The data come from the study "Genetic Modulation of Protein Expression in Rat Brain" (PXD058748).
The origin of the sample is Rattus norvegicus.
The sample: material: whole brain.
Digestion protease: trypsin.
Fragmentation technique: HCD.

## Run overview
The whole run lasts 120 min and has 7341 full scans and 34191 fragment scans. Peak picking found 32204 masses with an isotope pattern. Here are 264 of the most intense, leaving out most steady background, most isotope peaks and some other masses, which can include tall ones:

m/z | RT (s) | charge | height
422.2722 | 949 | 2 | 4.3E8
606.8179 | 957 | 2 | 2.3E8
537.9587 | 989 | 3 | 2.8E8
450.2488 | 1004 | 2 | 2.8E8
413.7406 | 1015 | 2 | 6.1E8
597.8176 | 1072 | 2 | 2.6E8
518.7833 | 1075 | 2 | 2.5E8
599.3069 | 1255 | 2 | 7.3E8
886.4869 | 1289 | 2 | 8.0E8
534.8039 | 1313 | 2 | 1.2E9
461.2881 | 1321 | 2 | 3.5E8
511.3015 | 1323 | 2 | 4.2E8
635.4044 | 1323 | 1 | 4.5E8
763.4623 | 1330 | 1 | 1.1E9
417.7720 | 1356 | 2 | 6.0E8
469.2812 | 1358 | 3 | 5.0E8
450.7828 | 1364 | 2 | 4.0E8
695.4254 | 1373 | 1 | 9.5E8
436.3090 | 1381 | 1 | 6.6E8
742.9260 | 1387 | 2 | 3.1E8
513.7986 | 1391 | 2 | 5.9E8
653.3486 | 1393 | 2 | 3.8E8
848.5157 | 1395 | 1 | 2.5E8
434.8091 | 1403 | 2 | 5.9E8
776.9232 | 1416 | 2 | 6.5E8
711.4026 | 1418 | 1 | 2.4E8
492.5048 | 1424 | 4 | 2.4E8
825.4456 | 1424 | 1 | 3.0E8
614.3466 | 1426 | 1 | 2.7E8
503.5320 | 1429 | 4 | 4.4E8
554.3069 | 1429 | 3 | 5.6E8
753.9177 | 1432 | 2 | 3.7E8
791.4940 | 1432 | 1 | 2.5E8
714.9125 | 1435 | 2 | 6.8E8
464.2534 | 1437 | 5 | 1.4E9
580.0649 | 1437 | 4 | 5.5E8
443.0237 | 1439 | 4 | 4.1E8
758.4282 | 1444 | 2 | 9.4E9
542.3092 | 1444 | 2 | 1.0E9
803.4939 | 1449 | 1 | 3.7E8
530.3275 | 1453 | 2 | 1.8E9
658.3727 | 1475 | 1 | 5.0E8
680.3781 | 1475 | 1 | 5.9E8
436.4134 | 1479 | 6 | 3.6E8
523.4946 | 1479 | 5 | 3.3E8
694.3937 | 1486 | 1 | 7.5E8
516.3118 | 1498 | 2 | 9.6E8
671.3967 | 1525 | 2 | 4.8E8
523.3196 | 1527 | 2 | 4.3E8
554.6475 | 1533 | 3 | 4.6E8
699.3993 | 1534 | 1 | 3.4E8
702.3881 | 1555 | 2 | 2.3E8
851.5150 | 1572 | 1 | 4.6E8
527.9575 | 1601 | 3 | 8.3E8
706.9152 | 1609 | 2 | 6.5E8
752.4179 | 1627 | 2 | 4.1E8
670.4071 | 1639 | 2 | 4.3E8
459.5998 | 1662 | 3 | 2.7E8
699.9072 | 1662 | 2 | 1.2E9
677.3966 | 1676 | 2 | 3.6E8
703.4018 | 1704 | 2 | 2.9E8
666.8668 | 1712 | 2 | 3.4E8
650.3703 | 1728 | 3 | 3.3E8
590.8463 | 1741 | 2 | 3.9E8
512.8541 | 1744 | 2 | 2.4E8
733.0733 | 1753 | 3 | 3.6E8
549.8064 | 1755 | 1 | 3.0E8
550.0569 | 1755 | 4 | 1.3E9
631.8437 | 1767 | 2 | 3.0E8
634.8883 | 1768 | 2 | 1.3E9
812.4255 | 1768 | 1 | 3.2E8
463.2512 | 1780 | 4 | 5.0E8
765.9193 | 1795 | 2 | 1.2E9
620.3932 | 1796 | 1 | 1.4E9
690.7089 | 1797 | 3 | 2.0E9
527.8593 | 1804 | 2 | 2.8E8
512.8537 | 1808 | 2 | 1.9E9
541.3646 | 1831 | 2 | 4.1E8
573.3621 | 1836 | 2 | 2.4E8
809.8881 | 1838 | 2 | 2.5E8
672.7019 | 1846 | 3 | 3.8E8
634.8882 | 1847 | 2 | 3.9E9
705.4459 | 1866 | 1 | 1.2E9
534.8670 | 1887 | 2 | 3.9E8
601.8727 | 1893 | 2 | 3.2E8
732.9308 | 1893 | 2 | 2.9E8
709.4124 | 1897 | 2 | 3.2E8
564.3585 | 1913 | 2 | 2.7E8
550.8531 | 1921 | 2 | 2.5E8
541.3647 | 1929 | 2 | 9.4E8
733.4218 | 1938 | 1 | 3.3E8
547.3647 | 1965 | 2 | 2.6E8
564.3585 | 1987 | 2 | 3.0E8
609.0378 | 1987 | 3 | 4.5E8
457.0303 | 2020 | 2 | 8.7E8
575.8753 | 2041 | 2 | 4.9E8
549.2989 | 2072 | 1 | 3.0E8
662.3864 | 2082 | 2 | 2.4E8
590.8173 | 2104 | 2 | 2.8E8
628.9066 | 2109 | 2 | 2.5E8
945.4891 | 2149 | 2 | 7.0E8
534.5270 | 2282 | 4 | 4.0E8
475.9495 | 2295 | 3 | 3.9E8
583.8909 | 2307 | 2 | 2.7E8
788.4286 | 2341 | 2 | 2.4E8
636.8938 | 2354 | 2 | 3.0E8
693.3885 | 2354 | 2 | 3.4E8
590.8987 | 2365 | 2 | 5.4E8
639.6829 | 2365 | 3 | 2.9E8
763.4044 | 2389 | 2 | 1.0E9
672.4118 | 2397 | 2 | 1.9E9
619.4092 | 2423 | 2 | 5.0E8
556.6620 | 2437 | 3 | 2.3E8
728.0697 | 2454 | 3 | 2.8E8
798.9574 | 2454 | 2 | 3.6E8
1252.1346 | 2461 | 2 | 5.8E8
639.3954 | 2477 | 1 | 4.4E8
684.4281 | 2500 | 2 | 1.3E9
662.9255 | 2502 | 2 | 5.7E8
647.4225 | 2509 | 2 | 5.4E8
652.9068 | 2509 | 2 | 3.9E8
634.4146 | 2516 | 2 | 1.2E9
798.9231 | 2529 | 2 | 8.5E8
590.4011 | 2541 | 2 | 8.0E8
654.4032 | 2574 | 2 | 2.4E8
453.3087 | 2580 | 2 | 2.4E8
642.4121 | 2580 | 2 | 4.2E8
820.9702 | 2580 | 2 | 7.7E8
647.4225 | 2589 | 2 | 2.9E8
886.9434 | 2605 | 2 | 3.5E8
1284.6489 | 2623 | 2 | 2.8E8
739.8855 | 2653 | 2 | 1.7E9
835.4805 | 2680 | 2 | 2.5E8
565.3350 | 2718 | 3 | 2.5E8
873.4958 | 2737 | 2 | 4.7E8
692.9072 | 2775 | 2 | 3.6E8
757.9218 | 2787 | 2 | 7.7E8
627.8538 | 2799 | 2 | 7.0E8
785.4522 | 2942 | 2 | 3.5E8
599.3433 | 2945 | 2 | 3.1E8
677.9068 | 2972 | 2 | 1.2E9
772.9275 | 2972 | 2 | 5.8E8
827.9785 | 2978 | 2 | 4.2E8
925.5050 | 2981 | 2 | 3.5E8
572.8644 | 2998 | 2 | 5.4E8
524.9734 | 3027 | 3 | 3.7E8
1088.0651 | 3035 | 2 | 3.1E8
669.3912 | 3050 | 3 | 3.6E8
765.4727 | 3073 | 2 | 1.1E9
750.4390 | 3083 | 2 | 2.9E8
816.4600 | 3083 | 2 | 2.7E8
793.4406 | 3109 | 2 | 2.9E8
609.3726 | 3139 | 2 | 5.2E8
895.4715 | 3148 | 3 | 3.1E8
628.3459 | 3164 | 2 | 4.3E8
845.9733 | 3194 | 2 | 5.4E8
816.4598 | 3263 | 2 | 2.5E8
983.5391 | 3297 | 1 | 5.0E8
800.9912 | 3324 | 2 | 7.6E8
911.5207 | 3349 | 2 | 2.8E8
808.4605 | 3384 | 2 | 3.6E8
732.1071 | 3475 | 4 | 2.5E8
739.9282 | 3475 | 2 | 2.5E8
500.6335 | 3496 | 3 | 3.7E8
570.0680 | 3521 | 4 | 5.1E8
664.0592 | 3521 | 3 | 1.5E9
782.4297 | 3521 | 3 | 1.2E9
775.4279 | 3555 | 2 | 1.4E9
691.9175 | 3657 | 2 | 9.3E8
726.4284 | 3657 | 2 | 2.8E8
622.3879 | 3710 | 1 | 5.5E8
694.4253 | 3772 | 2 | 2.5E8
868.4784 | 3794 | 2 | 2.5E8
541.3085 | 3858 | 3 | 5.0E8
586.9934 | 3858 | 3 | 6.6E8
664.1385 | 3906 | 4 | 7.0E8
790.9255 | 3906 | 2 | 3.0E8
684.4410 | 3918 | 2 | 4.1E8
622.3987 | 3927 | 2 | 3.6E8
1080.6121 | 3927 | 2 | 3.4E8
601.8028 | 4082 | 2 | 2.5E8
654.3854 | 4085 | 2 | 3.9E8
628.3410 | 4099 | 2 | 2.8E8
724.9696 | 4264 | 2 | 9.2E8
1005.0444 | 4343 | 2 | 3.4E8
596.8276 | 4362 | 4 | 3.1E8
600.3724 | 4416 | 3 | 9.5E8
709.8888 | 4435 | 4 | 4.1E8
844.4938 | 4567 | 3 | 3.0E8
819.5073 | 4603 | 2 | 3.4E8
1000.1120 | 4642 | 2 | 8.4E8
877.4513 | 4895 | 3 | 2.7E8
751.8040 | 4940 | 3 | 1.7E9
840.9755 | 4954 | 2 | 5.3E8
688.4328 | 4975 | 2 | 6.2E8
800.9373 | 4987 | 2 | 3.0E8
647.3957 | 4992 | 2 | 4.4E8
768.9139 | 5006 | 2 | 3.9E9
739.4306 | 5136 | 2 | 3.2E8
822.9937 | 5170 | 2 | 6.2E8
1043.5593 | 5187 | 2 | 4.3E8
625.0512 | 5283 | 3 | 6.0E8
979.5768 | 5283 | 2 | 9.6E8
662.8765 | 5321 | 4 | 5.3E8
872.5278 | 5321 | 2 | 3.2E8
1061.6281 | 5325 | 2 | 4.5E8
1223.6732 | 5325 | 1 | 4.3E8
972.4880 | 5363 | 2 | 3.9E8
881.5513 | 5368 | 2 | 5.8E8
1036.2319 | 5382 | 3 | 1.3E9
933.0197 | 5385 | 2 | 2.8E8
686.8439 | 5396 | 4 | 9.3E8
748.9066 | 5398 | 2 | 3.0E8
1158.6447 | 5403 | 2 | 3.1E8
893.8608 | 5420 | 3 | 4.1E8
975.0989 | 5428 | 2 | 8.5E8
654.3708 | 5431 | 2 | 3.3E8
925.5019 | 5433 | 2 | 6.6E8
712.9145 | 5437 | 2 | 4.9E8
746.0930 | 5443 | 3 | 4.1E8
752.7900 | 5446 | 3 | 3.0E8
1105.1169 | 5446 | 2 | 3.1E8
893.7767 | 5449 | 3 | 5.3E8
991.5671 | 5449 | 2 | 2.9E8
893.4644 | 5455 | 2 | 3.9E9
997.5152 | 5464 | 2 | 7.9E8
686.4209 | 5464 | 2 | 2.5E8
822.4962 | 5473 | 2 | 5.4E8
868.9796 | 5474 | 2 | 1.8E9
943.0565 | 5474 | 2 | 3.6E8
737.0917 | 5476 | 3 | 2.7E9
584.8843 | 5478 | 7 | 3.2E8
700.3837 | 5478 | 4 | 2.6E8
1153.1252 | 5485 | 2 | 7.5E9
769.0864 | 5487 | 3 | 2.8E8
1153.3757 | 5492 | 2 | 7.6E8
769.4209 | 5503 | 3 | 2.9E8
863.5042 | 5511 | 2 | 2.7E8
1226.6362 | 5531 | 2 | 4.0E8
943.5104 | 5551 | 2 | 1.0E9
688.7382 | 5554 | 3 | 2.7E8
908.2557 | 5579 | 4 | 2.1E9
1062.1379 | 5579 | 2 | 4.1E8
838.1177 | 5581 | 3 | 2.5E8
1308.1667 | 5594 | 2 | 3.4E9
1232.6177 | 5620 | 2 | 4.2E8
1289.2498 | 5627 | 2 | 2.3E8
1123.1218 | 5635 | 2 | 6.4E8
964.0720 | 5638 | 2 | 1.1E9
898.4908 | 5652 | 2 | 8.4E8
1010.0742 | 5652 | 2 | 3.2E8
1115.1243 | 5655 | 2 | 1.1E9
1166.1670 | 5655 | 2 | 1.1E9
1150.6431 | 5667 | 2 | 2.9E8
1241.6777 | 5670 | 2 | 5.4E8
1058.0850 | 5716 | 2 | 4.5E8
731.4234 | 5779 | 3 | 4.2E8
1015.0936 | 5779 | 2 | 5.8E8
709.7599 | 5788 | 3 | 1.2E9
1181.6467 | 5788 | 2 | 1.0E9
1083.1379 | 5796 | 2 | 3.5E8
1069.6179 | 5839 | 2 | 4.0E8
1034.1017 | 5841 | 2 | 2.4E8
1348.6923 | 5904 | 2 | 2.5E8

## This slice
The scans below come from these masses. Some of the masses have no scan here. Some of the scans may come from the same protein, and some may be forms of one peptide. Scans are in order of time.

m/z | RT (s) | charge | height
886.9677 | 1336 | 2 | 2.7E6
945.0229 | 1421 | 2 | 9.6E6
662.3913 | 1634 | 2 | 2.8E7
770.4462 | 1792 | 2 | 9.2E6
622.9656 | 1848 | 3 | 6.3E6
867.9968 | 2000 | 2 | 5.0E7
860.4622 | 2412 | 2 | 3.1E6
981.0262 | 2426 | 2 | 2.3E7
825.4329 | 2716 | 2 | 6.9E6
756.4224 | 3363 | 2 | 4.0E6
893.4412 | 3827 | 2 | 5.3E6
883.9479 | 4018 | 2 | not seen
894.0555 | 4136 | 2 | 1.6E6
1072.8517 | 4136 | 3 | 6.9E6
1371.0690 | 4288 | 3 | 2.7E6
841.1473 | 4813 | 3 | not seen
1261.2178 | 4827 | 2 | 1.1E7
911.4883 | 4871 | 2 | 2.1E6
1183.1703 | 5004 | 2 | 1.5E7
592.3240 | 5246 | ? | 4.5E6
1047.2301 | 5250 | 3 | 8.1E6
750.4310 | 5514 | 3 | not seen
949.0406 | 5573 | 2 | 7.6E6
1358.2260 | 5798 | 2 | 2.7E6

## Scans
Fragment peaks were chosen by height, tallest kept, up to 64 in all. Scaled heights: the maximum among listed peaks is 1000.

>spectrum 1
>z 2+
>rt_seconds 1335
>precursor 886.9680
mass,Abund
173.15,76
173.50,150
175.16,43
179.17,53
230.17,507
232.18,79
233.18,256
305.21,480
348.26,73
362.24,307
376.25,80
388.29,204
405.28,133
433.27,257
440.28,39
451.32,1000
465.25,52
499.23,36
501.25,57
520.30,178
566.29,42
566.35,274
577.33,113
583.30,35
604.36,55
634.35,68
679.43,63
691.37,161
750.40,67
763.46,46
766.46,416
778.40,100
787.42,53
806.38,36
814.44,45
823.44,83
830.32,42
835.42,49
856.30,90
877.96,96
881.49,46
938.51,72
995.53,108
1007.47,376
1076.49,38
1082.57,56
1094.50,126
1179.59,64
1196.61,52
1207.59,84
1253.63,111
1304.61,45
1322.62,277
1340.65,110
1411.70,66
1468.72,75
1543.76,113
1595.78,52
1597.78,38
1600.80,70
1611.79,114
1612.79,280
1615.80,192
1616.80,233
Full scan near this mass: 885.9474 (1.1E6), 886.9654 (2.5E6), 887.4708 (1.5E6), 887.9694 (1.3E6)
Fragment assignments: tag ion 305.21; b1 362.24; a2 405.28; b2 433.27; y1 451.32; b3 520.30; y2 566.35; b4 577.33; b5 634.35; y3 679.43; b6 691.37; a7 750.40; y4 766.46; b7 778.40; b8 835.42; precursor-H2O(2+) 877.96; y5 881.49; y6 938.51; y7 995.53; b10 1007.47; b11-H2O 1076.49; y8 1082.57; b11 1094.50; a12 1179.59; y10 1196.61; b12 1207.59; y11 1253.63; b13-H2O 1304.61; b13 1322.62; y12 1340.65; y13 1411.70
Ranking:
#1 [+304.2071]-GASGGGSGGDSLDK[+304.2071], 99%
Source protein: a variant or close relative of 4'-phosphopantetheine phosphatase (Pank4, Q923S8)

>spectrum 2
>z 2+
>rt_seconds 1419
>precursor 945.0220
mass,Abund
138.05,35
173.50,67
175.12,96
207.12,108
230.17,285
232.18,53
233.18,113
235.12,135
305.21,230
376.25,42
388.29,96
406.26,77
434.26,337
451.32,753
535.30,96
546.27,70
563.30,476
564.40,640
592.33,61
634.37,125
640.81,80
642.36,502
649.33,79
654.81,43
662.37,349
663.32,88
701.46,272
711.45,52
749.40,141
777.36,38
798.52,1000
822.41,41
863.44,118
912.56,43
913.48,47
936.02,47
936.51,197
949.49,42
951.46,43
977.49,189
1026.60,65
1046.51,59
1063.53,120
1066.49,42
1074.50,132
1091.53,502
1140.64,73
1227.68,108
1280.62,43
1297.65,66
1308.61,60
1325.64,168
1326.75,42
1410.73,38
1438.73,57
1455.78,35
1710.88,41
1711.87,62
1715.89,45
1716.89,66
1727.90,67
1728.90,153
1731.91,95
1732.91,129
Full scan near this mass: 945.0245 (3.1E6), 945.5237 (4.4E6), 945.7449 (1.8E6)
Fragment assignments: int. PH-CO 207.12; int. PH 235.12; tag ion 305.21; a1 406.26; b1 434.26; y1 451.32; a2 535.30; b2 563.30; y2 564.40; a3 634.37; b9-NH3(2+) 654.81; b3 662.37; b9(2+) 663.32; y3 701.46; b4 749.40; y4 798.52; b5 863.44; y5 912.56; precursor-H2O(2+) 936.02; precursor-NH3(2+) 936.51; a6 949.49; b6 977.49; y6 1026.60; a7 1063.53; b7-NH3 1074.50; b7 1091.53; y7 1140.64; y8 1227.68; a9 1297.65; b9-NH3 1308.61; b9 1325.64; y9 1326.75; a10 1410.73; b10 1438.73; y10 1455.78
Ranking:
#1 [+304.2071]-EEVSNNNPHLK[+304.2071], 99%
Source protein: GrpE protein homolog 1, mitochondrial (Grpel1, P97576)

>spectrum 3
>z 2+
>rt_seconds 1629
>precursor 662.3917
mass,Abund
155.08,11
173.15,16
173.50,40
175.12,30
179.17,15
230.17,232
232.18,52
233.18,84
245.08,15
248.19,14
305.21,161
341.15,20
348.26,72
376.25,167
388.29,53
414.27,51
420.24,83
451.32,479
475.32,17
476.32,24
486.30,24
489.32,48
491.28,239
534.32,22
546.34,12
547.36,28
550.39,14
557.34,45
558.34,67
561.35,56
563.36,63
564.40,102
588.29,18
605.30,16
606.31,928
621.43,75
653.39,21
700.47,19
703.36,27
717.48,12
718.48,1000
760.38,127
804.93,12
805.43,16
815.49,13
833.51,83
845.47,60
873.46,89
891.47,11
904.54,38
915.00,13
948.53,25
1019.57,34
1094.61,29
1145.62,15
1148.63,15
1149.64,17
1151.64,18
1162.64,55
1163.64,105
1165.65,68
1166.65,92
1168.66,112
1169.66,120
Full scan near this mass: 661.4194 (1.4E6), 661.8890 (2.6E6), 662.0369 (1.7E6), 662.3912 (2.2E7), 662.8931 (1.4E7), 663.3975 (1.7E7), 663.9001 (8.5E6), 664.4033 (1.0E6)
Fragment assignments: int. PG 155.08; tag ion 305.21; a1 348.26; b1 376.25; y1 451.32; b2 491.28; y2 564.40; b3-H2O 588.29; b3 606.31; y3 621.43; precursor-H2O(2+) 653.39; y4-H2O 700.47; b4 703.36; y4 718.48; b5 760.38; y5-H2O 815.49; y5 833.51; a6 845.47; b6 873.46; y6 948.53
Ranking:
#1 [+304.2071]-ADDPGIK[+304.2071], 99%
Source protein: Clavesin-1 (Clvs1, A6JFQ6)

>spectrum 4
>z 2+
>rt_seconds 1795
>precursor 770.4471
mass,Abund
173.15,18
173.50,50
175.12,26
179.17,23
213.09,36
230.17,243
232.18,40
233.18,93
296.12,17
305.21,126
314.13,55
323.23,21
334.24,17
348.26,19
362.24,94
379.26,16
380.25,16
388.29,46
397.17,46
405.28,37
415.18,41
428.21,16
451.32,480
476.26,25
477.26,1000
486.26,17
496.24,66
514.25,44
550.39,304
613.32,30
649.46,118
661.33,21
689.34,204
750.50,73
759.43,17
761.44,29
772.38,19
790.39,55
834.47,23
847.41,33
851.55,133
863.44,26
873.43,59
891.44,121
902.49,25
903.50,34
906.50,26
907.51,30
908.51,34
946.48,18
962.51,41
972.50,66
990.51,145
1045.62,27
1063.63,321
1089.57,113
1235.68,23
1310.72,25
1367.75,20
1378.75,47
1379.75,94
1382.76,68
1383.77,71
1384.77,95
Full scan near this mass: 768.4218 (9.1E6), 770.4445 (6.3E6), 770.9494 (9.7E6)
Fragment assignments: int. DP 213.09; int. PDT-H2O 296.12; tag ion 305.21; int. PDT 314.13; a1 334.24; b1 362.24; int. PDTT 415.18; y1 451.32; b2 477.26; int. PDTTV 514.25; y2 550.39; int. PDTTVV 613.32; y3 649.46; b4 689.34; y4 750.50; precursor-H2O(2+) 761.44; b5-H2O 772.38; b5 790.39; y5 851.55; a6 863.44; b6-H2O 873.43; b6 891.44; a7 962.51; b7-H2O 972.50; b7 990.51; y7-H2O 1045.62; y7 1063.63; b8 1089.57
Ranking:
#1 [+304.2071]-GDPDTTVVK[+304.2071], 99%
Source protein: DNA topoisomerase 2 (Top2b, A0A8I5Y7L4)

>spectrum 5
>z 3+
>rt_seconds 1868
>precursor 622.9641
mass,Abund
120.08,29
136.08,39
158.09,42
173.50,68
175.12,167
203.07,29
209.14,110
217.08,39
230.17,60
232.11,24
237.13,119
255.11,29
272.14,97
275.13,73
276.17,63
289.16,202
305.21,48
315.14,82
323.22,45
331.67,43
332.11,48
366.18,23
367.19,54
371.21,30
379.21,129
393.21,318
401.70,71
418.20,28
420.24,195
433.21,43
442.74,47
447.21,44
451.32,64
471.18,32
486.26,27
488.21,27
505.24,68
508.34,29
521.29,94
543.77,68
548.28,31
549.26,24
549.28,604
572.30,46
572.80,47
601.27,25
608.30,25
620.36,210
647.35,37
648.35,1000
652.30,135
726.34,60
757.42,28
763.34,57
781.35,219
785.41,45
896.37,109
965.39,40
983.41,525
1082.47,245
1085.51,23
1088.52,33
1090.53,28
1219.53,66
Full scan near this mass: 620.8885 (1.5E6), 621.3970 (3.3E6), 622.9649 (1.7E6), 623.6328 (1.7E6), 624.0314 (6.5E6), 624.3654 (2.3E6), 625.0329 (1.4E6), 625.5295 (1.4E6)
Fragment assignments: imm(F) 120.08; y1-NH3 158.09; y1 175.12; int. SD 203.07; int. VH-CO 209.14; int. SE 217.08; int. VH 237.13; y2-NH3 272.14; y2 289.16; tag ion 305.21; int. SDE 332.11; int. EVH 366.18; b4(2+) 393.21; y3 418.20; b1 420.24; b5(2+) 442.74; b6(2+) 486.26; y4-NH3 488.21; y4 505.24; a2 521.29; b7(2+) 543.77; b2 549.28; y10-H2O(2+) 601.27; b8(2+) 608.30; a3 620.36; b3 648.35; y5 652.30; a4 757.42; y6-H2O 763.34; y6 781.35; b4 785.41; y7 896.37; y8-H2O 965.39; y8 983.41; y9 1082.47; y10 1219.53
Ranking:
#1 [+304.2071]-DEVHVSDEFSENR, 99%
Source protein: Reticulon-4 (Rtn4, Q9JK11)

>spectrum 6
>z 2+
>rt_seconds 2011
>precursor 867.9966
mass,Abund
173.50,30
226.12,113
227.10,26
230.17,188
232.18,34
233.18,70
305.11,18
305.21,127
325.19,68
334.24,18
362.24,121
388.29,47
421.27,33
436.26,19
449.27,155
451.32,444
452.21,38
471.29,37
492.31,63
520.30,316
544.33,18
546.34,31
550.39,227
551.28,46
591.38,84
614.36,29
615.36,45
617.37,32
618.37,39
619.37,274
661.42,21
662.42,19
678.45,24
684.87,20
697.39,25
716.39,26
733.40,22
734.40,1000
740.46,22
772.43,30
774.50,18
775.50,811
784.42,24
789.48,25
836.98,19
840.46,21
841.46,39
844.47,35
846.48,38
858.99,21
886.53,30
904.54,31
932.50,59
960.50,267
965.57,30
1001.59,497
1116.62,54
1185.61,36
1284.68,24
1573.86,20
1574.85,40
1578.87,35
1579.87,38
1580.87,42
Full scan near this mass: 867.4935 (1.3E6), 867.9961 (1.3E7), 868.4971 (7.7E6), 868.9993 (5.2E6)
Fragment assignments: int. PQ 226.12; int. PE 227.10; tag ion 305.21; int. PQV 325.19; a1 334.24; b1 362.24; a2 421.27; b2 449.27; y1 451.32; int. PEPQ 452.21; a3 492.31; b3 520.30; y2 550.39; int. PEPQV 551.28; a4 591.38; b4 619.37; y3-NH3 661.42; y3 678.45; b5-H2O 716.39; b5 734.40; y4 775.50; precursor-H2O(2+) 858.99; y5-H2O 886.53; y5 904.54; a7 932.50; b7 960.50; y6 1001.59; y7 1116.62; b9 1185.61; b10 1284.68
Ranking:
#1 [+304.2071]-GSAVDPEPQVK[+304.2071], 99%
Source protein: Heterochromatin protein 1-binding protein 3 (Hp1bp3, Q6P747)

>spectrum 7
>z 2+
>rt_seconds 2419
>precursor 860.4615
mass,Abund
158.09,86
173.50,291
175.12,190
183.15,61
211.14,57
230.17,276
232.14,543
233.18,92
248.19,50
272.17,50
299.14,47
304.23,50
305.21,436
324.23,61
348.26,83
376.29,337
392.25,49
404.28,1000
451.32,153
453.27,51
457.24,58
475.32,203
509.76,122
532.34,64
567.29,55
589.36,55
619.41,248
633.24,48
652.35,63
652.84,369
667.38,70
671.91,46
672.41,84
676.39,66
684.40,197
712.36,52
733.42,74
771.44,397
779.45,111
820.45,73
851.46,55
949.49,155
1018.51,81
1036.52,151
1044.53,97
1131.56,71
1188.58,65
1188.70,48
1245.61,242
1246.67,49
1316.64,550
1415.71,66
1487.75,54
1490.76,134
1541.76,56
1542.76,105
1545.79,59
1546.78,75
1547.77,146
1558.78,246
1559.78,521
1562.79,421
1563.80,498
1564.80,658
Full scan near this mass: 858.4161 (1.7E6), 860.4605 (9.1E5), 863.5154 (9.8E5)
Fragment assignments: y1-NH3 158.09; y1 175.12; int. PL-CO 183.15; int. PL 211.14; y2 232.14; tag ion 305.21; int. PLL 324.23; a1 376.29; b1 404.28; int. PLLE 453.27; y4-NH3 457.24; b2 475.32; b3 532.34; b4 589.36; y6-NH3 667.38; b5 676.39; y6 684.40; b6 733.42; y7 771.44; b7 820.45; precursor-H2O(2+) 851.46; b8 949.49; b9-H2O 1018.51; b9 1036.52; y10 1044.53; y11 1131.56; y12 1188.58; y13 1245.61; y14 1316.64
Ranking:
#1 [+304.2071]-VAGGSGSESPLLEGR, 99%
Source protein: Phosphatidylserine synthase 2 (Ptdss2, B2GV22)

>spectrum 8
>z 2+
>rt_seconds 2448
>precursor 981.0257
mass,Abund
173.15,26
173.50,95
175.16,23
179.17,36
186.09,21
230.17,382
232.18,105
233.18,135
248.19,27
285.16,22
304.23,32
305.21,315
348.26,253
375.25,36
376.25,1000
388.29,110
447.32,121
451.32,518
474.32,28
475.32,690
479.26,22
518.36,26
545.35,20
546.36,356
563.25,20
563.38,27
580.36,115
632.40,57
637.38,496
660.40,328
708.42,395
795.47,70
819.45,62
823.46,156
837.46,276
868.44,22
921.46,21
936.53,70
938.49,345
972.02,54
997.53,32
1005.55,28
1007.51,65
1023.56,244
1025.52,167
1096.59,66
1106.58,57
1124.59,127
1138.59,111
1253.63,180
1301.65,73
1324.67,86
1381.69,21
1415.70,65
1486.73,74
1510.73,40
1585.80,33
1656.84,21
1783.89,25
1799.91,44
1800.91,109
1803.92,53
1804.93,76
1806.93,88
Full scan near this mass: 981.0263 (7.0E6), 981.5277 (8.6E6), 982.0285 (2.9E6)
Fragment assignments: int. AN 186.09; int. VAN 285.16; tag ion 305.21; a1 348.26; b1 376.25; a2 447.32; y1 451.32; b2 475.32; a3 518.36; b3 546.36; y2 580.36; a4 632.40; y3 637.38; b4 660.40; y4 708.42; a5 795.47; y5-H2O 819.45; b5 823.46; y5 837.46; b6-NH3 921.46; y6 936.53; b6 938.49; precursor-H2O(2+) 972.02; a7 997.53; y7-H2O 1005.55; b7-H2O 1007.51; y7 1023.56; b7 1025.52; a8 1096.59; b8-H2O 1106.58; b8 1124.59; y8 1138.59; b9 1253.63; y9 1301.65; b10 1324.67; b11 1381.69; y10 1415.70; y11 1486.73; b12 1510.73; y12 1585.80
Ranking:
#1 [+304.2071]-AVANYDSVEAGEK[+304.2071], 99%
Source protein: Peroxisomal multifunctional enzyme type 2 (Hsd17b4, P97852)

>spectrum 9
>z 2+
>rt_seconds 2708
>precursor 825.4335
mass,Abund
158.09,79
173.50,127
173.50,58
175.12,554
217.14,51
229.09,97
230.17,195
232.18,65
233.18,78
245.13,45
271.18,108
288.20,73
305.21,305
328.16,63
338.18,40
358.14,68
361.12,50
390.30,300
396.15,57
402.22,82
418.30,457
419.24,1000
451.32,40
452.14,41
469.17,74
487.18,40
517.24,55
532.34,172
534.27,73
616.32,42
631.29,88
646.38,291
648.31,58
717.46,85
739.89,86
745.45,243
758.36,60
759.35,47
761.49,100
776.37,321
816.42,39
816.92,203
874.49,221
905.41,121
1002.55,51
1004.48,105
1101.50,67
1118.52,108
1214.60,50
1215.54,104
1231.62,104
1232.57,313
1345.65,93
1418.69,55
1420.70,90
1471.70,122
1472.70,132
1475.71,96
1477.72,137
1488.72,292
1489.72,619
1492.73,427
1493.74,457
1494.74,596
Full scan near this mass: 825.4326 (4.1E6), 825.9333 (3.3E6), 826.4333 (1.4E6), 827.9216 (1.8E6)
Fragment assignments: y1-NH3 158.09; y1 175.12; int. ML-CO 217.14; int. NN 229.09; int. ML 245.13; y2-NH3 271.18; y2 288.20; tag ion 305.21; int. NNV 328.16; int. QND 358.14; int. NDM 361.12; a1 390.30; y3-NH3 402.22; b1 418.30; y3 419.24; int. EQND 487.18; y4-NH3 517.24; b2 532.34; y4 534.27; y5-NH3 631.29; b3 646.38; y5 648.31; a4 717.46; b4 745.45; y6-H2O 758.36; y6-NH3 759.35; y6 776.37; precursor-H2O(2+) 816.42; precursor-NH3(2+) 816.92; b5 874.49; y7 905.41; b6 1002.55; y8 1004.48; y9-NH3 1101.50; y9 1118.52; b8-NH3 1214.60; y10-NH3 1215.54; b8 1231.62; y10 1232.57
Ranking:
#1 [+304.2071]-INNVEQNDMLR, 99%
Source protein: Sodium/hydrogen exchanger (Slc9a7, A0ABK0LXD6)

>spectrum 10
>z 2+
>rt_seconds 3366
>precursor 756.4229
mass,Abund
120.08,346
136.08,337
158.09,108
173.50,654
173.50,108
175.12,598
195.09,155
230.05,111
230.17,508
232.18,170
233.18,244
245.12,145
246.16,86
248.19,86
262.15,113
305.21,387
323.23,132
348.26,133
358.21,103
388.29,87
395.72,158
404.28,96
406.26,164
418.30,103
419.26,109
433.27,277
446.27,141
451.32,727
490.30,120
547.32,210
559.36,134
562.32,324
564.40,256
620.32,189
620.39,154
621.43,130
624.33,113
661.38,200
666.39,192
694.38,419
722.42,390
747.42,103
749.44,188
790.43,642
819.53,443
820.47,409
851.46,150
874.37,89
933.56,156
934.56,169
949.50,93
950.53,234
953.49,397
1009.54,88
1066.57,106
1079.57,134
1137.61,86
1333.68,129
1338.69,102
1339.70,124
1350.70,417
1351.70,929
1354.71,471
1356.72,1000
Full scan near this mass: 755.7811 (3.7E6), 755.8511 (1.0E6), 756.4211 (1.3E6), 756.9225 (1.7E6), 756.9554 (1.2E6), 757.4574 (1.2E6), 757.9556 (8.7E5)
Fragment assignments: imm(Y) 136.08; y1-NH3 158.09; y1 175.12; y2-NH3 245.12; y2 262.15; tag ion 305.21; y3-NH3 358.21; b1 433.27; y4 446.27; y5 559.36; b2 562.32; b3 661.38; y6 722.42; precursor-H2O(2+) 747.42; b4 790.43; y7 851.46; y8 950.53; b5 953.49; b6 1066.57; y9 1079.57; b7 1137.61
Ranking:
#1 [+304.2071]-QEVEYIALSR, 99%
Source protein: von Willebrand factor A domain-containing protein 8 (Vwa8, A0A0G2K3W1)
Another precursor seems to contribute: [+304.2071]-GGAGFPTGLK[+304.2071] (2+), giving b2 419.26; y1 451.32; b3 490.30; b4 547.32; y2 564.40; y3 621.43; b5 694.38; y5 819.53; b8 949.50

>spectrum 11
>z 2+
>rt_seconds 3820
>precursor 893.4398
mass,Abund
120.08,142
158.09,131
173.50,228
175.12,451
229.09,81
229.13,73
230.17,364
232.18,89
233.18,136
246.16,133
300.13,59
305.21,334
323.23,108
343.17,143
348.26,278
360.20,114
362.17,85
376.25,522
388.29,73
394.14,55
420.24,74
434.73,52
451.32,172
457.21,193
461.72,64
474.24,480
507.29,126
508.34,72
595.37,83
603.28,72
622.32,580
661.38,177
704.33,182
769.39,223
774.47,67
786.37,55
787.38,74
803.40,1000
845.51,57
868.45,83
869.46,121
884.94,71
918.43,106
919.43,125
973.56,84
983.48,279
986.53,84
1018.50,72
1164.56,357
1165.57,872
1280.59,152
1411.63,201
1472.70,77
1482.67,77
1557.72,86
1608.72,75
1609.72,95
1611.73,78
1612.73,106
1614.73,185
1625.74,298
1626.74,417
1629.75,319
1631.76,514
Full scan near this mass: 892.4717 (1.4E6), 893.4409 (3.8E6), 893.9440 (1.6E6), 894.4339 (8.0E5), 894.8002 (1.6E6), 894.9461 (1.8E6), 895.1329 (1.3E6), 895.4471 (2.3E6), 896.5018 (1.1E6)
Fragment assignments: imm(F) 120.08; y1-NH3 158.09; y1 175.12; int. NN 229.09; y2-NH3 229.13; y2 246.16; int. NNA 300.13; tag ion 305.21; y3-NH3 343.17; a1 348.26; y3 360.20; int. DFV 362.17; b1 376.25; int. MDF 394.14; y4-NH3 457.21; y4 474.24; b2 507.29; y5 603.28; b3 622.32; y6 704.33; b4 769.39; y7-NH3 786.37; y7 803.40; b5 868.45; y8 918.43; b6 983.48; y10 1164.56
Ranking:
#1 [+304.2071]-AMDFVDVTENNAR, 99%
Source protein: Glutamine amidotransferase-like class 1 domain-containing protein 1 (Gatd1, M0R4Z8)

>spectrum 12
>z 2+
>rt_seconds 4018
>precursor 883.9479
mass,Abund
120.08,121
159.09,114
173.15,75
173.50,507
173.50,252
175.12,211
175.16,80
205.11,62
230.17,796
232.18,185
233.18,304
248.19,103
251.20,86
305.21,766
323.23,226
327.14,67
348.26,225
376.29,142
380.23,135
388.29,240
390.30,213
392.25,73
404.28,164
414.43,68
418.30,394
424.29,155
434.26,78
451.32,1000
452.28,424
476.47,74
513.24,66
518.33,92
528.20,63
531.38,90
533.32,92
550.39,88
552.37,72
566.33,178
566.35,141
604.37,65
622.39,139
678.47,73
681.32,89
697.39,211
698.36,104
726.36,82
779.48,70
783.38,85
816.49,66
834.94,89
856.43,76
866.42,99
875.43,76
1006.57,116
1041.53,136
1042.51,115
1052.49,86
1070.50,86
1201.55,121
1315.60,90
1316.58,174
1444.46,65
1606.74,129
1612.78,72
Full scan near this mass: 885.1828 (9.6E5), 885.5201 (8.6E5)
Fragment assignments: imm(F) 120.08; imm(W) 159.09; tag ion 305.21; a1 424.29; y1 451.32; b1 452.28; b2 566.33; y2 566.35; y3 697.39; a3 698.36; b3 726.36; b4 783.38; b5-H2O 866.42; precursor-NH3(2+) 875.43; y6 1041.53; a6 1042.51; b6-H2O 1052.49; b6 1070.50; b7 1201.55; y8 1315.60; b8 1316.58
Ranking:
#1 [+304.2071]-FNC[+57.0215]GTWMDK[+304.2071], 99%
Source protein: Glycogen debranching enzyme (Agl, A6HVA9)

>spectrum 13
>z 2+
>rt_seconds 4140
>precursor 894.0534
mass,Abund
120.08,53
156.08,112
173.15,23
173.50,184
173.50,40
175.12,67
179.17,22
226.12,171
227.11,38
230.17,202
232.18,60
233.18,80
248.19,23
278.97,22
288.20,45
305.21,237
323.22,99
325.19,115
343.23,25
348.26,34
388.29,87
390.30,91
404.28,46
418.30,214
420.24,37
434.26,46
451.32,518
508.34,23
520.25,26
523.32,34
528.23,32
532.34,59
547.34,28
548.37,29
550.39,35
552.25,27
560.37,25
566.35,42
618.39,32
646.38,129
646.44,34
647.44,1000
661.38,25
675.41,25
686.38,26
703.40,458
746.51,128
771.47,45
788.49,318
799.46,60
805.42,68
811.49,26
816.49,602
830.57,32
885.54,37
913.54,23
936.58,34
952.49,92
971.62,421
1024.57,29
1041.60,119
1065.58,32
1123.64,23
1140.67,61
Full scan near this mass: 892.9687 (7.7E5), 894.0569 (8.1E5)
Fragment assignments: int. PQ 226.12; tag ion 305.21; int. PQV 325.19; a1 390.30; b1 418.30; y1 451.32; b2 532.34; y2 550.39; a3 618.39; b3 646.38; y3 647.44; a4 675.41; b4-NH3 686.38; b4 703.40; y4 746.51; a5 788.49; b5-NH3 799.46; b5 816.49; precursor-NH3(2+) 885.54; b6 913.54; y6 971.62; b7-NH3 1024.57; b7 1041.60; b8-NH3 1123.64; b8 1140.67
Ranking:
#1 [+304.2071]-LNNGIPQVPVK[+304.2071], 99%
Source protein: 3'-5' RNA helicase YTHDC2 (Ythdc2, A0A8I5ZKH1)

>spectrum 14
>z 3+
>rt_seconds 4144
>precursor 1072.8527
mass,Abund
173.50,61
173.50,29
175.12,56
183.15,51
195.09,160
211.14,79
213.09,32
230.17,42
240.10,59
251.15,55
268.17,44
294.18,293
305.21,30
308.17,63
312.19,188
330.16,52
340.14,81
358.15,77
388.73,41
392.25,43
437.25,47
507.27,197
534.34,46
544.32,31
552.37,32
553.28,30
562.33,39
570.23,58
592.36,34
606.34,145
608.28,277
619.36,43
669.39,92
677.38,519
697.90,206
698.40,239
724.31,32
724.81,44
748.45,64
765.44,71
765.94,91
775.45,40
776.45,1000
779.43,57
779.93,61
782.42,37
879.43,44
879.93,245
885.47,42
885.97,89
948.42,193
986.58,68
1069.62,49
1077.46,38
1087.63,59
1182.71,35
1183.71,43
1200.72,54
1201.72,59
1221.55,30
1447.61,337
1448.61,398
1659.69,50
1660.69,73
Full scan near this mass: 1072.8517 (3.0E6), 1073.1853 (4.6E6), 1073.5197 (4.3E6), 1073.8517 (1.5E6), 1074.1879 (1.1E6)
Fragment assignments: y1 175.12; int. PL-CO 183.15; int. HG 195.09; int. PL 211.14; int. PD 213.09; int. LH 251.15; int. AVP 268.17; int. PLT-H2O 294.18; tag ion 305.21; int. LHG 308.17; int. PLT 312.19; int. HGY 358.15; b1 392.25; b2 507.27; int. PLTLH 562.33; b3 606.34; y5 608.28; int. PLTLHG 619.36; b10(2+) 669.39; b4 677.38; b11(2+) 697.90; b11(2+)+i 698.40; y14(2+) 724.31; y14(2+)+i 724.81; a5 748.45; b5 776.45; b12(2+) 779.43; b12(2+)+i 779.93; b14(2+) 885.47; b14(2+)+i 885.97; y9 948.42; b7 986.58; b8-H2O 1069.62; y10 1077.46; b8 1087.63; b9-H2O 1182.71; b9-H2O+i 1183.71; b9 1200.72; b9+i 1201.72; y14 1447.61; y14+i 1448.61; y16 1659.69; y16+i 1660.69
Ranking:
#1 [+304.2071]-SDVAVPLTLHGYPDPGSEEPGADC[+57.0215]SVSR, 99%
Source protein: MAP6 domain containing 1 (Map6d1, A0ABK0L8G5)

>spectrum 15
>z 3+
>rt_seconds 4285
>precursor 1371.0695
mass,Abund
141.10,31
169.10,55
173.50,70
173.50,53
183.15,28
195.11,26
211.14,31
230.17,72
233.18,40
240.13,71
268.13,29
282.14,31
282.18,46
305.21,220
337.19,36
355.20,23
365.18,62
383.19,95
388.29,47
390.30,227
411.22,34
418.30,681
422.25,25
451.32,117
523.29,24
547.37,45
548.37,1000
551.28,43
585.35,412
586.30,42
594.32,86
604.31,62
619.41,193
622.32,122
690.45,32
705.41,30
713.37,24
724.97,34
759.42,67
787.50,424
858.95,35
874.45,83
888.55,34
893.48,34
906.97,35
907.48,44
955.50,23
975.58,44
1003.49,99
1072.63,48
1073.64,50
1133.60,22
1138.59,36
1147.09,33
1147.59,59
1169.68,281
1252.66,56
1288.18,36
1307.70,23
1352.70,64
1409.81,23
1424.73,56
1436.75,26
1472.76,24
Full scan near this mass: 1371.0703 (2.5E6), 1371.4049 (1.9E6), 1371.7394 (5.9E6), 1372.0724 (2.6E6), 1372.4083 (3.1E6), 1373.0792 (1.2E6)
Fragment assignments: int. PA-CO 141.10; int. PA 169.10; int. PL-CO 183.15; int. PP 195.11; int. PL 211.14; int. PAA 240.13; int. PPS 282.14; int. PLA 282.18; tag ion 305.21; int. PAAP 337.19; int. PPST 383.19; a1 390.30; int. PLAE 411.22; b1 418.30; int. PPAR 422.25; y1 451.32; y2 548.37; int. PPSTPA 551.28; y9(2+) 585.35; y3 619.41; y4 690.45; b4 759.42; y5 787.50; b5 874.45; y6 888.55; b14(2+) 906.97; b14(2+)+i 907.48; b15(2+) 955.50; y7 975.58; b6 1003.49; y8 1072.63; y8+i 1073.64; b20(2+) 1147.09; b20(2+)+i 1147.59; y9 1169.68; b10 1424.73
Ranking:
#1 [+304.2071]-LPEDDEPPARPPPPPPAGASPLAEPAAPPSTPAAPK[+304.2071], 90%
Source protein: Reticulon-4 (Rtn4, Q9JK11)

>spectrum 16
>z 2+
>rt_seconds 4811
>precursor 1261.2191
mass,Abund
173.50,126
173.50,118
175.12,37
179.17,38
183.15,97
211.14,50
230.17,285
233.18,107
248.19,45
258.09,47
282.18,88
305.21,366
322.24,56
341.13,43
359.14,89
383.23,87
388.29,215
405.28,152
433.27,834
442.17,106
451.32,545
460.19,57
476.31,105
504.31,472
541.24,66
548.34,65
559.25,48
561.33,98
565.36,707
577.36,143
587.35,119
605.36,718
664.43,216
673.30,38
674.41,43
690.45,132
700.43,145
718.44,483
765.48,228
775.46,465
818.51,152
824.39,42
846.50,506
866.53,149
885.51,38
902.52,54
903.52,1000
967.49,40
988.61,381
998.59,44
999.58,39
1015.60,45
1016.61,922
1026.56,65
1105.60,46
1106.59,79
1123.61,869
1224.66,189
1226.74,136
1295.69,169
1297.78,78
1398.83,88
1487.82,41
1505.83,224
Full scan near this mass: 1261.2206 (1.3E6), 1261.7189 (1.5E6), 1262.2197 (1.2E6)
Fragment assignments: int. LP-CO 183.15; int. LP 211.14; int. PC[+57.0215] 258.09; int. PIA 282.18; tag ion 305.21; int. TPC[+57.0215]-H2O 341.13; int. TPC[+57.0215] 359.14; int. PIAT 383.23; a1 405.28; b1 433.27; y1 451.32; int. TPC[+57.0215]T 460.19; a2 476.31; b2 504.31; y2-NH3 548.34; int. PC[+57.0215]TTV 559.25; y2 565.36; a3 577.36; b3-H2O 587.35; b3 605.36; y3 664.43; int. PC[+57.0215]TTVN 673.30; a4 690.45; b4-H2O 700.43; b4 718.44; y4 765.48; b5 775.46; a6 818.51; b6 846.50; y5 866.53; b7-H2O 885.51; b7 903.52; a8 988.61; b8-H2O 998.59; b8-NH3 999.58; b8 1016.61; y6 1026.56; y7-H2O 1105.60; y7-NH3 1106.59; y7 1123.61; y8 1224.66; b10 1226.74; y9 1295.69; b11 1297.78; b12 1398.83; y11-H2O 1487.82; y11 1505.83
Ranking:
#1 [+304.2071]-QATLGAGLPIATPC[+57.0215]TTVNK[+304.2071], 99%
Source protein: Acetyl-CoA acetyltransferase, mitochondrial (Acat1, P17764)

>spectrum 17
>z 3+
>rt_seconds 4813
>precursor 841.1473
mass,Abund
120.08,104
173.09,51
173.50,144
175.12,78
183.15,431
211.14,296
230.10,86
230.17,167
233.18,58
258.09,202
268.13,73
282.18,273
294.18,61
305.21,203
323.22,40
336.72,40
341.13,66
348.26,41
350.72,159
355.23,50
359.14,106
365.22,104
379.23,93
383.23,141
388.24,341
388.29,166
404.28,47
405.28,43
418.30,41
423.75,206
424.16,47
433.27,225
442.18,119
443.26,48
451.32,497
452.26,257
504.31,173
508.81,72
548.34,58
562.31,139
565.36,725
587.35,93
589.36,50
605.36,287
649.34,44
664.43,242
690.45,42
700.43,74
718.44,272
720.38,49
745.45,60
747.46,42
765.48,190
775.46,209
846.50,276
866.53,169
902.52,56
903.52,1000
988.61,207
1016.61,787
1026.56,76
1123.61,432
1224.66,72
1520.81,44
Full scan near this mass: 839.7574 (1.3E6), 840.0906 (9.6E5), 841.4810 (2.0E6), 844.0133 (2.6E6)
Same neutral mass as scan 16, at another charge and at about the same time. Recurring here: scan 16's y1, y2, y3, y4, y5, y6, y7 and y8.
Fragment assignments: int. AT 173.09; int. LP-CO 183.15; int. LP 211.14; int. PC[+57.0215]-CO 230.10; int. PC[+57.0215] 258.09; int. PIA 282.18; tag ion 305.21; int. TPC[+57.0215]-H2O 341.13; int. TPC[+57.0215] 359.14; int. PIAT 383.23; a1 405.28; b1 433.27; y1 451.32; b2 504.31; y2-NH3 548.34; y7(2+) 562.31; y2 565.36; b3-H2O 587.35; b3 605.36; y3 664.43; a4 690.45; b4-H2O 700.43; b4 718.44; y4 765.48; b5 775.46; b6 846.50; y5 866.53; b7 903.52; a8 988.61; b8 1016.61; y6 1026.56; y7 1123.61; y8 1224.66
Ranking:
#1 [+304.2071]-QATLGAGLPIATPC[+57.0215]TTVNK[+304.2071], 99%
Source protein: Acetyl-CoA acetyltransferase, mitochondrial (Acat1, P17764)

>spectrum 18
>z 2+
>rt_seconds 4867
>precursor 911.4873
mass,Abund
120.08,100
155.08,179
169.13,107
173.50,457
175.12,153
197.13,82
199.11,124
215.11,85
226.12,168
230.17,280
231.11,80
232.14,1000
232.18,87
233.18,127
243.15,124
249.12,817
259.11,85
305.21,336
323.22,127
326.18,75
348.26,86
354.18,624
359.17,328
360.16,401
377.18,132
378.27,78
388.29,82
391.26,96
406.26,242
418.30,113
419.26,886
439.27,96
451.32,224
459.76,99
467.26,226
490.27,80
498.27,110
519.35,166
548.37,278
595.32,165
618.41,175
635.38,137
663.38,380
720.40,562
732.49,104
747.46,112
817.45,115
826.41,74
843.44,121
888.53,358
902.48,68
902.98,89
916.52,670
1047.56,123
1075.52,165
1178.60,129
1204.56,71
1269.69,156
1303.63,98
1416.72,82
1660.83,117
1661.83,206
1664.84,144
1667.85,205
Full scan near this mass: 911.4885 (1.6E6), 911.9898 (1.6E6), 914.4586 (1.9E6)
Fragment assignments: y1 175.12; y2-NH3 215.11; y2 232.14; tag ion 305.21; a1 378.27; b1 406.26; b2 519.35; b3 618.41; b4 747.46; precursor-H2O(2+) 902.48; precursor-NH3(2+) 902.98; b7 1047.56; y10 1075.52; b8 1178.60; y11 1204.56; y12 1303.63; y13 1416.72
Ranking:
#1 [+304.2071]-TLVENGEMILADGR, 99%
Source protein: von Willebrand factor A domain-containing protein 8 (Vwa8, A0A0G2K3W1)

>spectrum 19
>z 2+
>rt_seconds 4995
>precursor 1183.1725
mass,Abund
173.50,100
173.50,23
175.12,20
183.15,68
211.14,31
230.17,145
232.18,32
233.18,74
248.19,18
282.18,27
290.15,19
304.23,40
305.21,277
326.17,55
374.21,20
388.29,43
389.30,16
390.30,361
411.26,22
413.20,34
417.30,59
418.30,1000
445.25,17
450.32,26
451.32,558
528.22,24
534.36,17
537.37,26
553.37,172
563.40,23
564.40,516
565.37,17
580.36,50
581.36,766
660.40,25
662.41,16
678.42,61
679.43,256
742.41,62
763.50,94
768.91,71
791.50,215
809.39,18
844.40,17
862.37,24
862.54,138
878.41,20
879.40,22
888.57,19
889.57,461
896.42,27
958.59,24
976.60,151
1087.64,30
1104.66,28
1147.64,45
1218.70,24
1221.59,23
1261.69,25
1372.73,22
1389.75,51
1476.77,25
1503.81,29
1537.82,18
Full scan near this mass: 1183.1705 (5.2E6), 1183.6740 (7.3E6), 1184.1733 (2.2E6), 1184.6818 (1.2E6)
Fragment assignments: int. PI-CO 183.15; int. PI 211.14; int. PIA 282.18; tag ion 305.21; int. PID 326.17; int. YPI 374.21; a1 390.30; int. SPID 413.20; b1 418.30; int. YPIA 445.25; y1 451.32; a2 553.37; y2 564.40; b2 581.36; b3-H2O 660.40; y3-NH3 662.41; b3 678.42; y3 679.43; a4 763.50; b4 791.50; b5 862.54; y5 889.57; y6-H2O 958.59; y7-NH3 1087.64; y7 1104.66; b8 1147.64; y8 1218.70; b9 1261.69; b10-NH3 1372.73; b10 1389.75; b11 1476.77; y11 1503.81
Ranking:
#1 [+304.2071]-LYPIANGNNQSPIDIK[+304.2071], 99%
Source protein: Carbonic anhydrase 1 (Ca1, B0BNN3)

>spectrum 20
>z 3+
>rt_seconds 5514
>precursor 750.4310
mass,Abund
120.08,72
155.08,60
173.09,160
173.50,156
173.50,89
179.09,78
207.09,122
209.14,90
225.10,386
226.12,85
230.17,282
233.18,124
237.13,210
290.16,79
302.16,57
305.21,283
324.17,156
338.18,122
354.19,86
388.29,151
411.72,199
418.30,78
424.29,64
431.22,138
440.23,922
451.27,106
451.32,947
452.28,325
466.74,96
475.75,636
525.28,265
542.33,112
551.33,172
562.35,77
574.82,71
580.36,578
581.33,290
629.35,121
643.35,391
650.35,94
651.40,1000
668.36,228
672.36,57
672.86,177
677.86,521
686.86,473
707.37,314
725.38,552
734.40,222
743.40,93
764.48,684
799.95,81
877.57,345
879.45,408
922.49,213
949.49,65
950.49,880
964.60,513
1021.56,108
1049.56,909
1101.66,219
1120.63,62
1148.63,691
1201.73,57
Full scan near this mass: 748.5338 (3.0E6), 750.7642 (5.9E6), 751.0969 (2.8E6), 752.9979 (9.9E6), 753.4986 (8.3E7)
Fragment assignments: imm(F) 120.08; int. GP 155.08; int. HS-H2O 207.09; int. VH-CO 209.14; int. HS 225.10; int. PGA 226.12; int. VH 237.13; tag ion 305.21; int. VHS 324.17; int. HSL 338.18; a1 424.29; int. HSLL 451.27; y1 451.32; b1 452.28; y7-H2O(2+) 542.33; y7(2+) 551.33; y2-H2O 562.35; y2 580.36; b2 581.33; b10(2+) 643.35; b3-H2O 650.35; y3 651.40; b3 668.36; b11-H2O(2+) 677.86; b11(2+) 686.86; b4-H2O 707.37; b4 725.38; b12-H2O(2+) 734.40; b12(2+) 743.40; y4 764.48; b13(2+) 799.95; y5 877.57; b6 879.45; a7 922.49; b7 950.49; y6 964.60; a8 1021.56; b8 1049.56; y7 1101.66; a9 1120.63; b9 1148.63
Ranking:
#1 [+304.2071]-FESGPGAVVHSLLAEK[+304.2071], 99%
Source protein: Similar to CG31653-PA, isoform CRA_a (Bltp3b, A6IFS5)

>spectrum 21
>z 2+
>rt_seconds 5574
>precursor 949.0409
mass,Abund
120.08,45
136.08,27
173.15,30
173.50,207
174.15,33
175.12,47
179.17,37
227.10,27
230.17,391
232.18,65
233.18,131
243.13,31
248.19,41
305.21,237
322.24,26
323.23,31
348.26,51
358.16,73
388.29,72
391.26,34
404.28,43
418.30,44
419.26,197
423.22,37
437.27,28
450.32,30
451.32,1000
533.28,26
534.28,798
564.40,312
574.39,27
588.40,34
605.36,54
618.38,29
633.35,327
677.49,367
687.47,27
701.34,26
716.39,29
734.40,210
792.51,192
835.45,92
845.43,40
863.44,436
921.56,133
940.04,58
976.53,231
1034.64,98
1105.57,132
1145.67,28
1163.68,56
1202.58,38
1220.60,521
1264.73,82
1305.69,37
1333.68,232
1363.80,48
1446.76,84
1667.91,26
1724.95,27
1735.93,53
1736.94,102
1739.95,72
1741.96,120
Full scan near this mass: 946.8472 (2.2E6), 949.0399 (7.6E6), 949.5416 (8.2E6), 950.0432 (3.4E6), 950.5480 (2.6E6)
Fragment assignments: int. EL 243.13; tag ion 305.21; int. LED 358.16; a1 391.26; b1 419.26; y1 451.32; b2 534.28; y2 564.40; a3 605.36; b3 633.35; y3 677.49; b4-H2O 716.39; b4 734.40; y4 792.51; a5 835.45; b5-H2O 845.43; b5 863.44; y5 921.56; precursor-H2O(2+) 940.04; b6 976.53; y6 1034.64; b7 1105.57; y7-H2O 1145.67; y7 1163.68; b8-H2O 1202.58; b8 1220.60; y8 1264.73; a9 1305.69; b9 1333.68; y9 1363.80; b10 1446.76
Ranking:
#1 [+304.2071]-NDVTELEDLIK[+304.2071], 99%
Source protein: Swi5-dependent recombination DNA repair protein 1 homolog (Sfr1, Q6TXG9)

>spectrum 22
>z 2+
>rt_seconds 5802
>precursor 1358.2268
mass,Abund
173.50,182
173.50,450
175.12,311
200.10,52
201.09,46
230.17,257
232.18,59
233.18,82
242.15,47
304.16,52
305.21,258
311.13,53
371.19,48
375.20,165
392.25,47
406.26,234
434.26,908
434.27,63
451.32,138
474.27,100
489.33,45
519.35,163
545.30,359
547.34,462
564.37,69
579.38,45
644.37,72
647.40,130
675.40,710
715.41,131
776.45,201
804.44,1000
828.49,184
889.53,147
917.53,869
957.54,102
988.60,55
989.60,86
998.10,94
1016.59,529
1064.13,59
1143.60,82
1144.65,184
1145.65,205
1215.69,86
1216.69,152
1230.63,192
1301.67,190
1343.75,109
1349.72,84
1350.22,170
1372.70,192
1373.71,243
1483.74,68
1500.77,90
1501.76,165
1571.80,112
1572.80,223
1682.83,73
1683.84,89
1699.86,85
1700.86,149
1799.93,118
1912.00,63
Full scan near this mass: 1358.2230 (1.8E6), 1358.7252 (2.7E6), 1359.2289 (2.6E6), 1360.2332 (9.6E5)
Fragment assignments: y1 175.12; int. QA 200.10; int. AE 201.09; int. LQ 242.15; y2 304.16; tag ion 305.21; int. LQE 371.19; y3 375.20; a1 406.26; b1 434.26; y4 474.27; a2 519.35; y5 545.30; b2 547.34; y6 644.37; a3 647.40; b3 675.40; y7 715.41; a4 776.45; b4 804.44; y8 828.49; a5 889.53; b5 917.53; y9 957.54; a6 988.60; b6 1016.59; y11 1143.60; b7 1144.65; b7+i 1145.65; b8 1215.69; y12 1230.63; y13 1301.67; b9 1343.75; precursor-NH3(2+) 1349.72; precursor-NH3(2+)+i 1350.22; y14 1372.70; y14+i 1373.71; y15-NH3 1483.74; y15 1500.77; y16 1571.80; y17-NH3 1682.83; y17-NH3+i 1683.84; y17 1699.86; y17+i 1700.86; y19 1912.00
Ranking:
#1 [+304.2071]-ELQELVQAQAASGEELAVAVAER, 99%
Source protein: Retinaldehyde-binding protein 1 (Rlbp1, A6JC48)

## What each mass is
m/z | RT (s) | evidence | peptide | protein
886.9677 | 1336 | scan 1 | [+304.2071]-GASGGGSGGDSLDK[+304.2071] | a variant or close relative of Pank4
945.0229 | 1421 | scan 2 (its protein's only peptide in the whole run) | [+304.2071]-EEVSNNNPHLK[+304.2071] | Grpel1 (rests on one peptide)
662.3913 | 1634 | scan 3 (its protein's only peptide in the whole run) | [+304.2071]-ADDPGIK[+304.2071] | Clvs1 (rests on one peptide)
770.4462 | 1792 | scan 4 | [+304.2071]-GDPDTTVVK[+304.2071] | Top2b
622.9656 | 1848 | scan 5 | [+304.2071]-DEVHVSDEFSENR | Rtn4
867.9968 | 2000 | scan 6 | [+304.2071]-GSAVDPEPQVK[+304.2071] | Hp1bp3
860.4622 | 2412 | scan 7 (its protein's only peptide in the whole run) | [+304.2071]-VAGGSGSESPLLEGR | Ptdss2 (rests on one peptide)
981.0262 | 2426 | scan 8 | [+304.2071]-AVANYDSVEAGEK[+304.2071] | Hsd17b4
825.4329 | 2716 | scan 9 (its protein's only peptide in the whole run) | [+304.2071]-INNVEQNDMLR | Slc9a7 (rests on one peptide)
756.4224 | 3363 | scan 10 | [+304.2071]-QEVEYIALSR | Vwa8
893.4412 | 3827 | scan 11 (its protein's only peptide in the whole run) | [+304.2071]-AMDFVDVTENNAR | Gatd1 (rests on one peptide)
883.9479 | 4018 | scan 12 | [+304.2071]-FNC[+57.0215]GTWMDK[+304.2071] | Agl
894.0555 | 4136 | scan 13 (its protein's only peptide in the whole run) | [+304.2071]-LNNGIPQVPVK[+304.2071] | Ythdc2 (rests on one peptide)
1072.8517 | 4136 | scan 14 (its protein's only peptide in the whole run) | [+304.2071]-SDVAVPLTLHGYPDPGSEEPGADC[+57.0215]SVSR | Map6d1 (rests on one peptide)
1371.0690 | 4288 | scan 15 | [+304.2071]-LPEDDEPPARPPPPPPAGASPLAEPAAPPSTPAAPK[+304.2071] | Rtn4
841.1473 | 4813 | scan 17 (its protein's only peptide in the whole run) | [+304.2071]-QATLGAGLPIATPC[+57.0215]TTVNK[+304.2071] | Acat1 (rests on one peptide)
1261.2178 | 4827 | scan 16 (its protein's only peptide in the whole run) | [+304.2071]-QATLGAGLPIATPC[+57.0215]TTVNK[+304.2071] | Acat1 (rests on one peptide)
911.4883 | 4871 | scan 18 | [+304.2071]-TLVENGEMILADGR | Vwa8
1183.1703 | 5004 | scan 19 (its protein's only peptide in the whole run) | [+304.2071]-LYPIANGNNQSPIDIK[+304.2071] | Ca1 (rests on one peptide)
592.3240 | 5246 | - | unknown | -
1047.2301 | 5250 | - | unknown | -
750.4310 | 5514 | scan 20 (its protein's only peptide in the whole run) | [+304.2071]-FESGPGAVVHSLLAEK[+304.2071] | Bltp3b (rests on one peptide)
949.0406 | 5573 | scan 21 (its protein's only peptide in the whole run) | [+304.2071]-NDVTELEDLIK[+304.2071] | Sfr1 (rests on one peptide)
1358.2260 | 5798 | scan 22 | [+304.2071]-ELQELVQAQAASGEELAVAVAER | Rlbp1

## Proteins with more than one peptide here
- Scans 5 and 15: 2 peptides of Reticulon-4 (Rtn4, Q9JK11). These scans cover residues 130-165 and 901-913 of its 1163 residues.
- Scans 10 and 18: 2 peptides of von Willebrand factor A domain-containing protein 8 (Vwa8, A0A0G2K3W1). These scans cover residues 128-137 and 861-874 of its 1905 residues.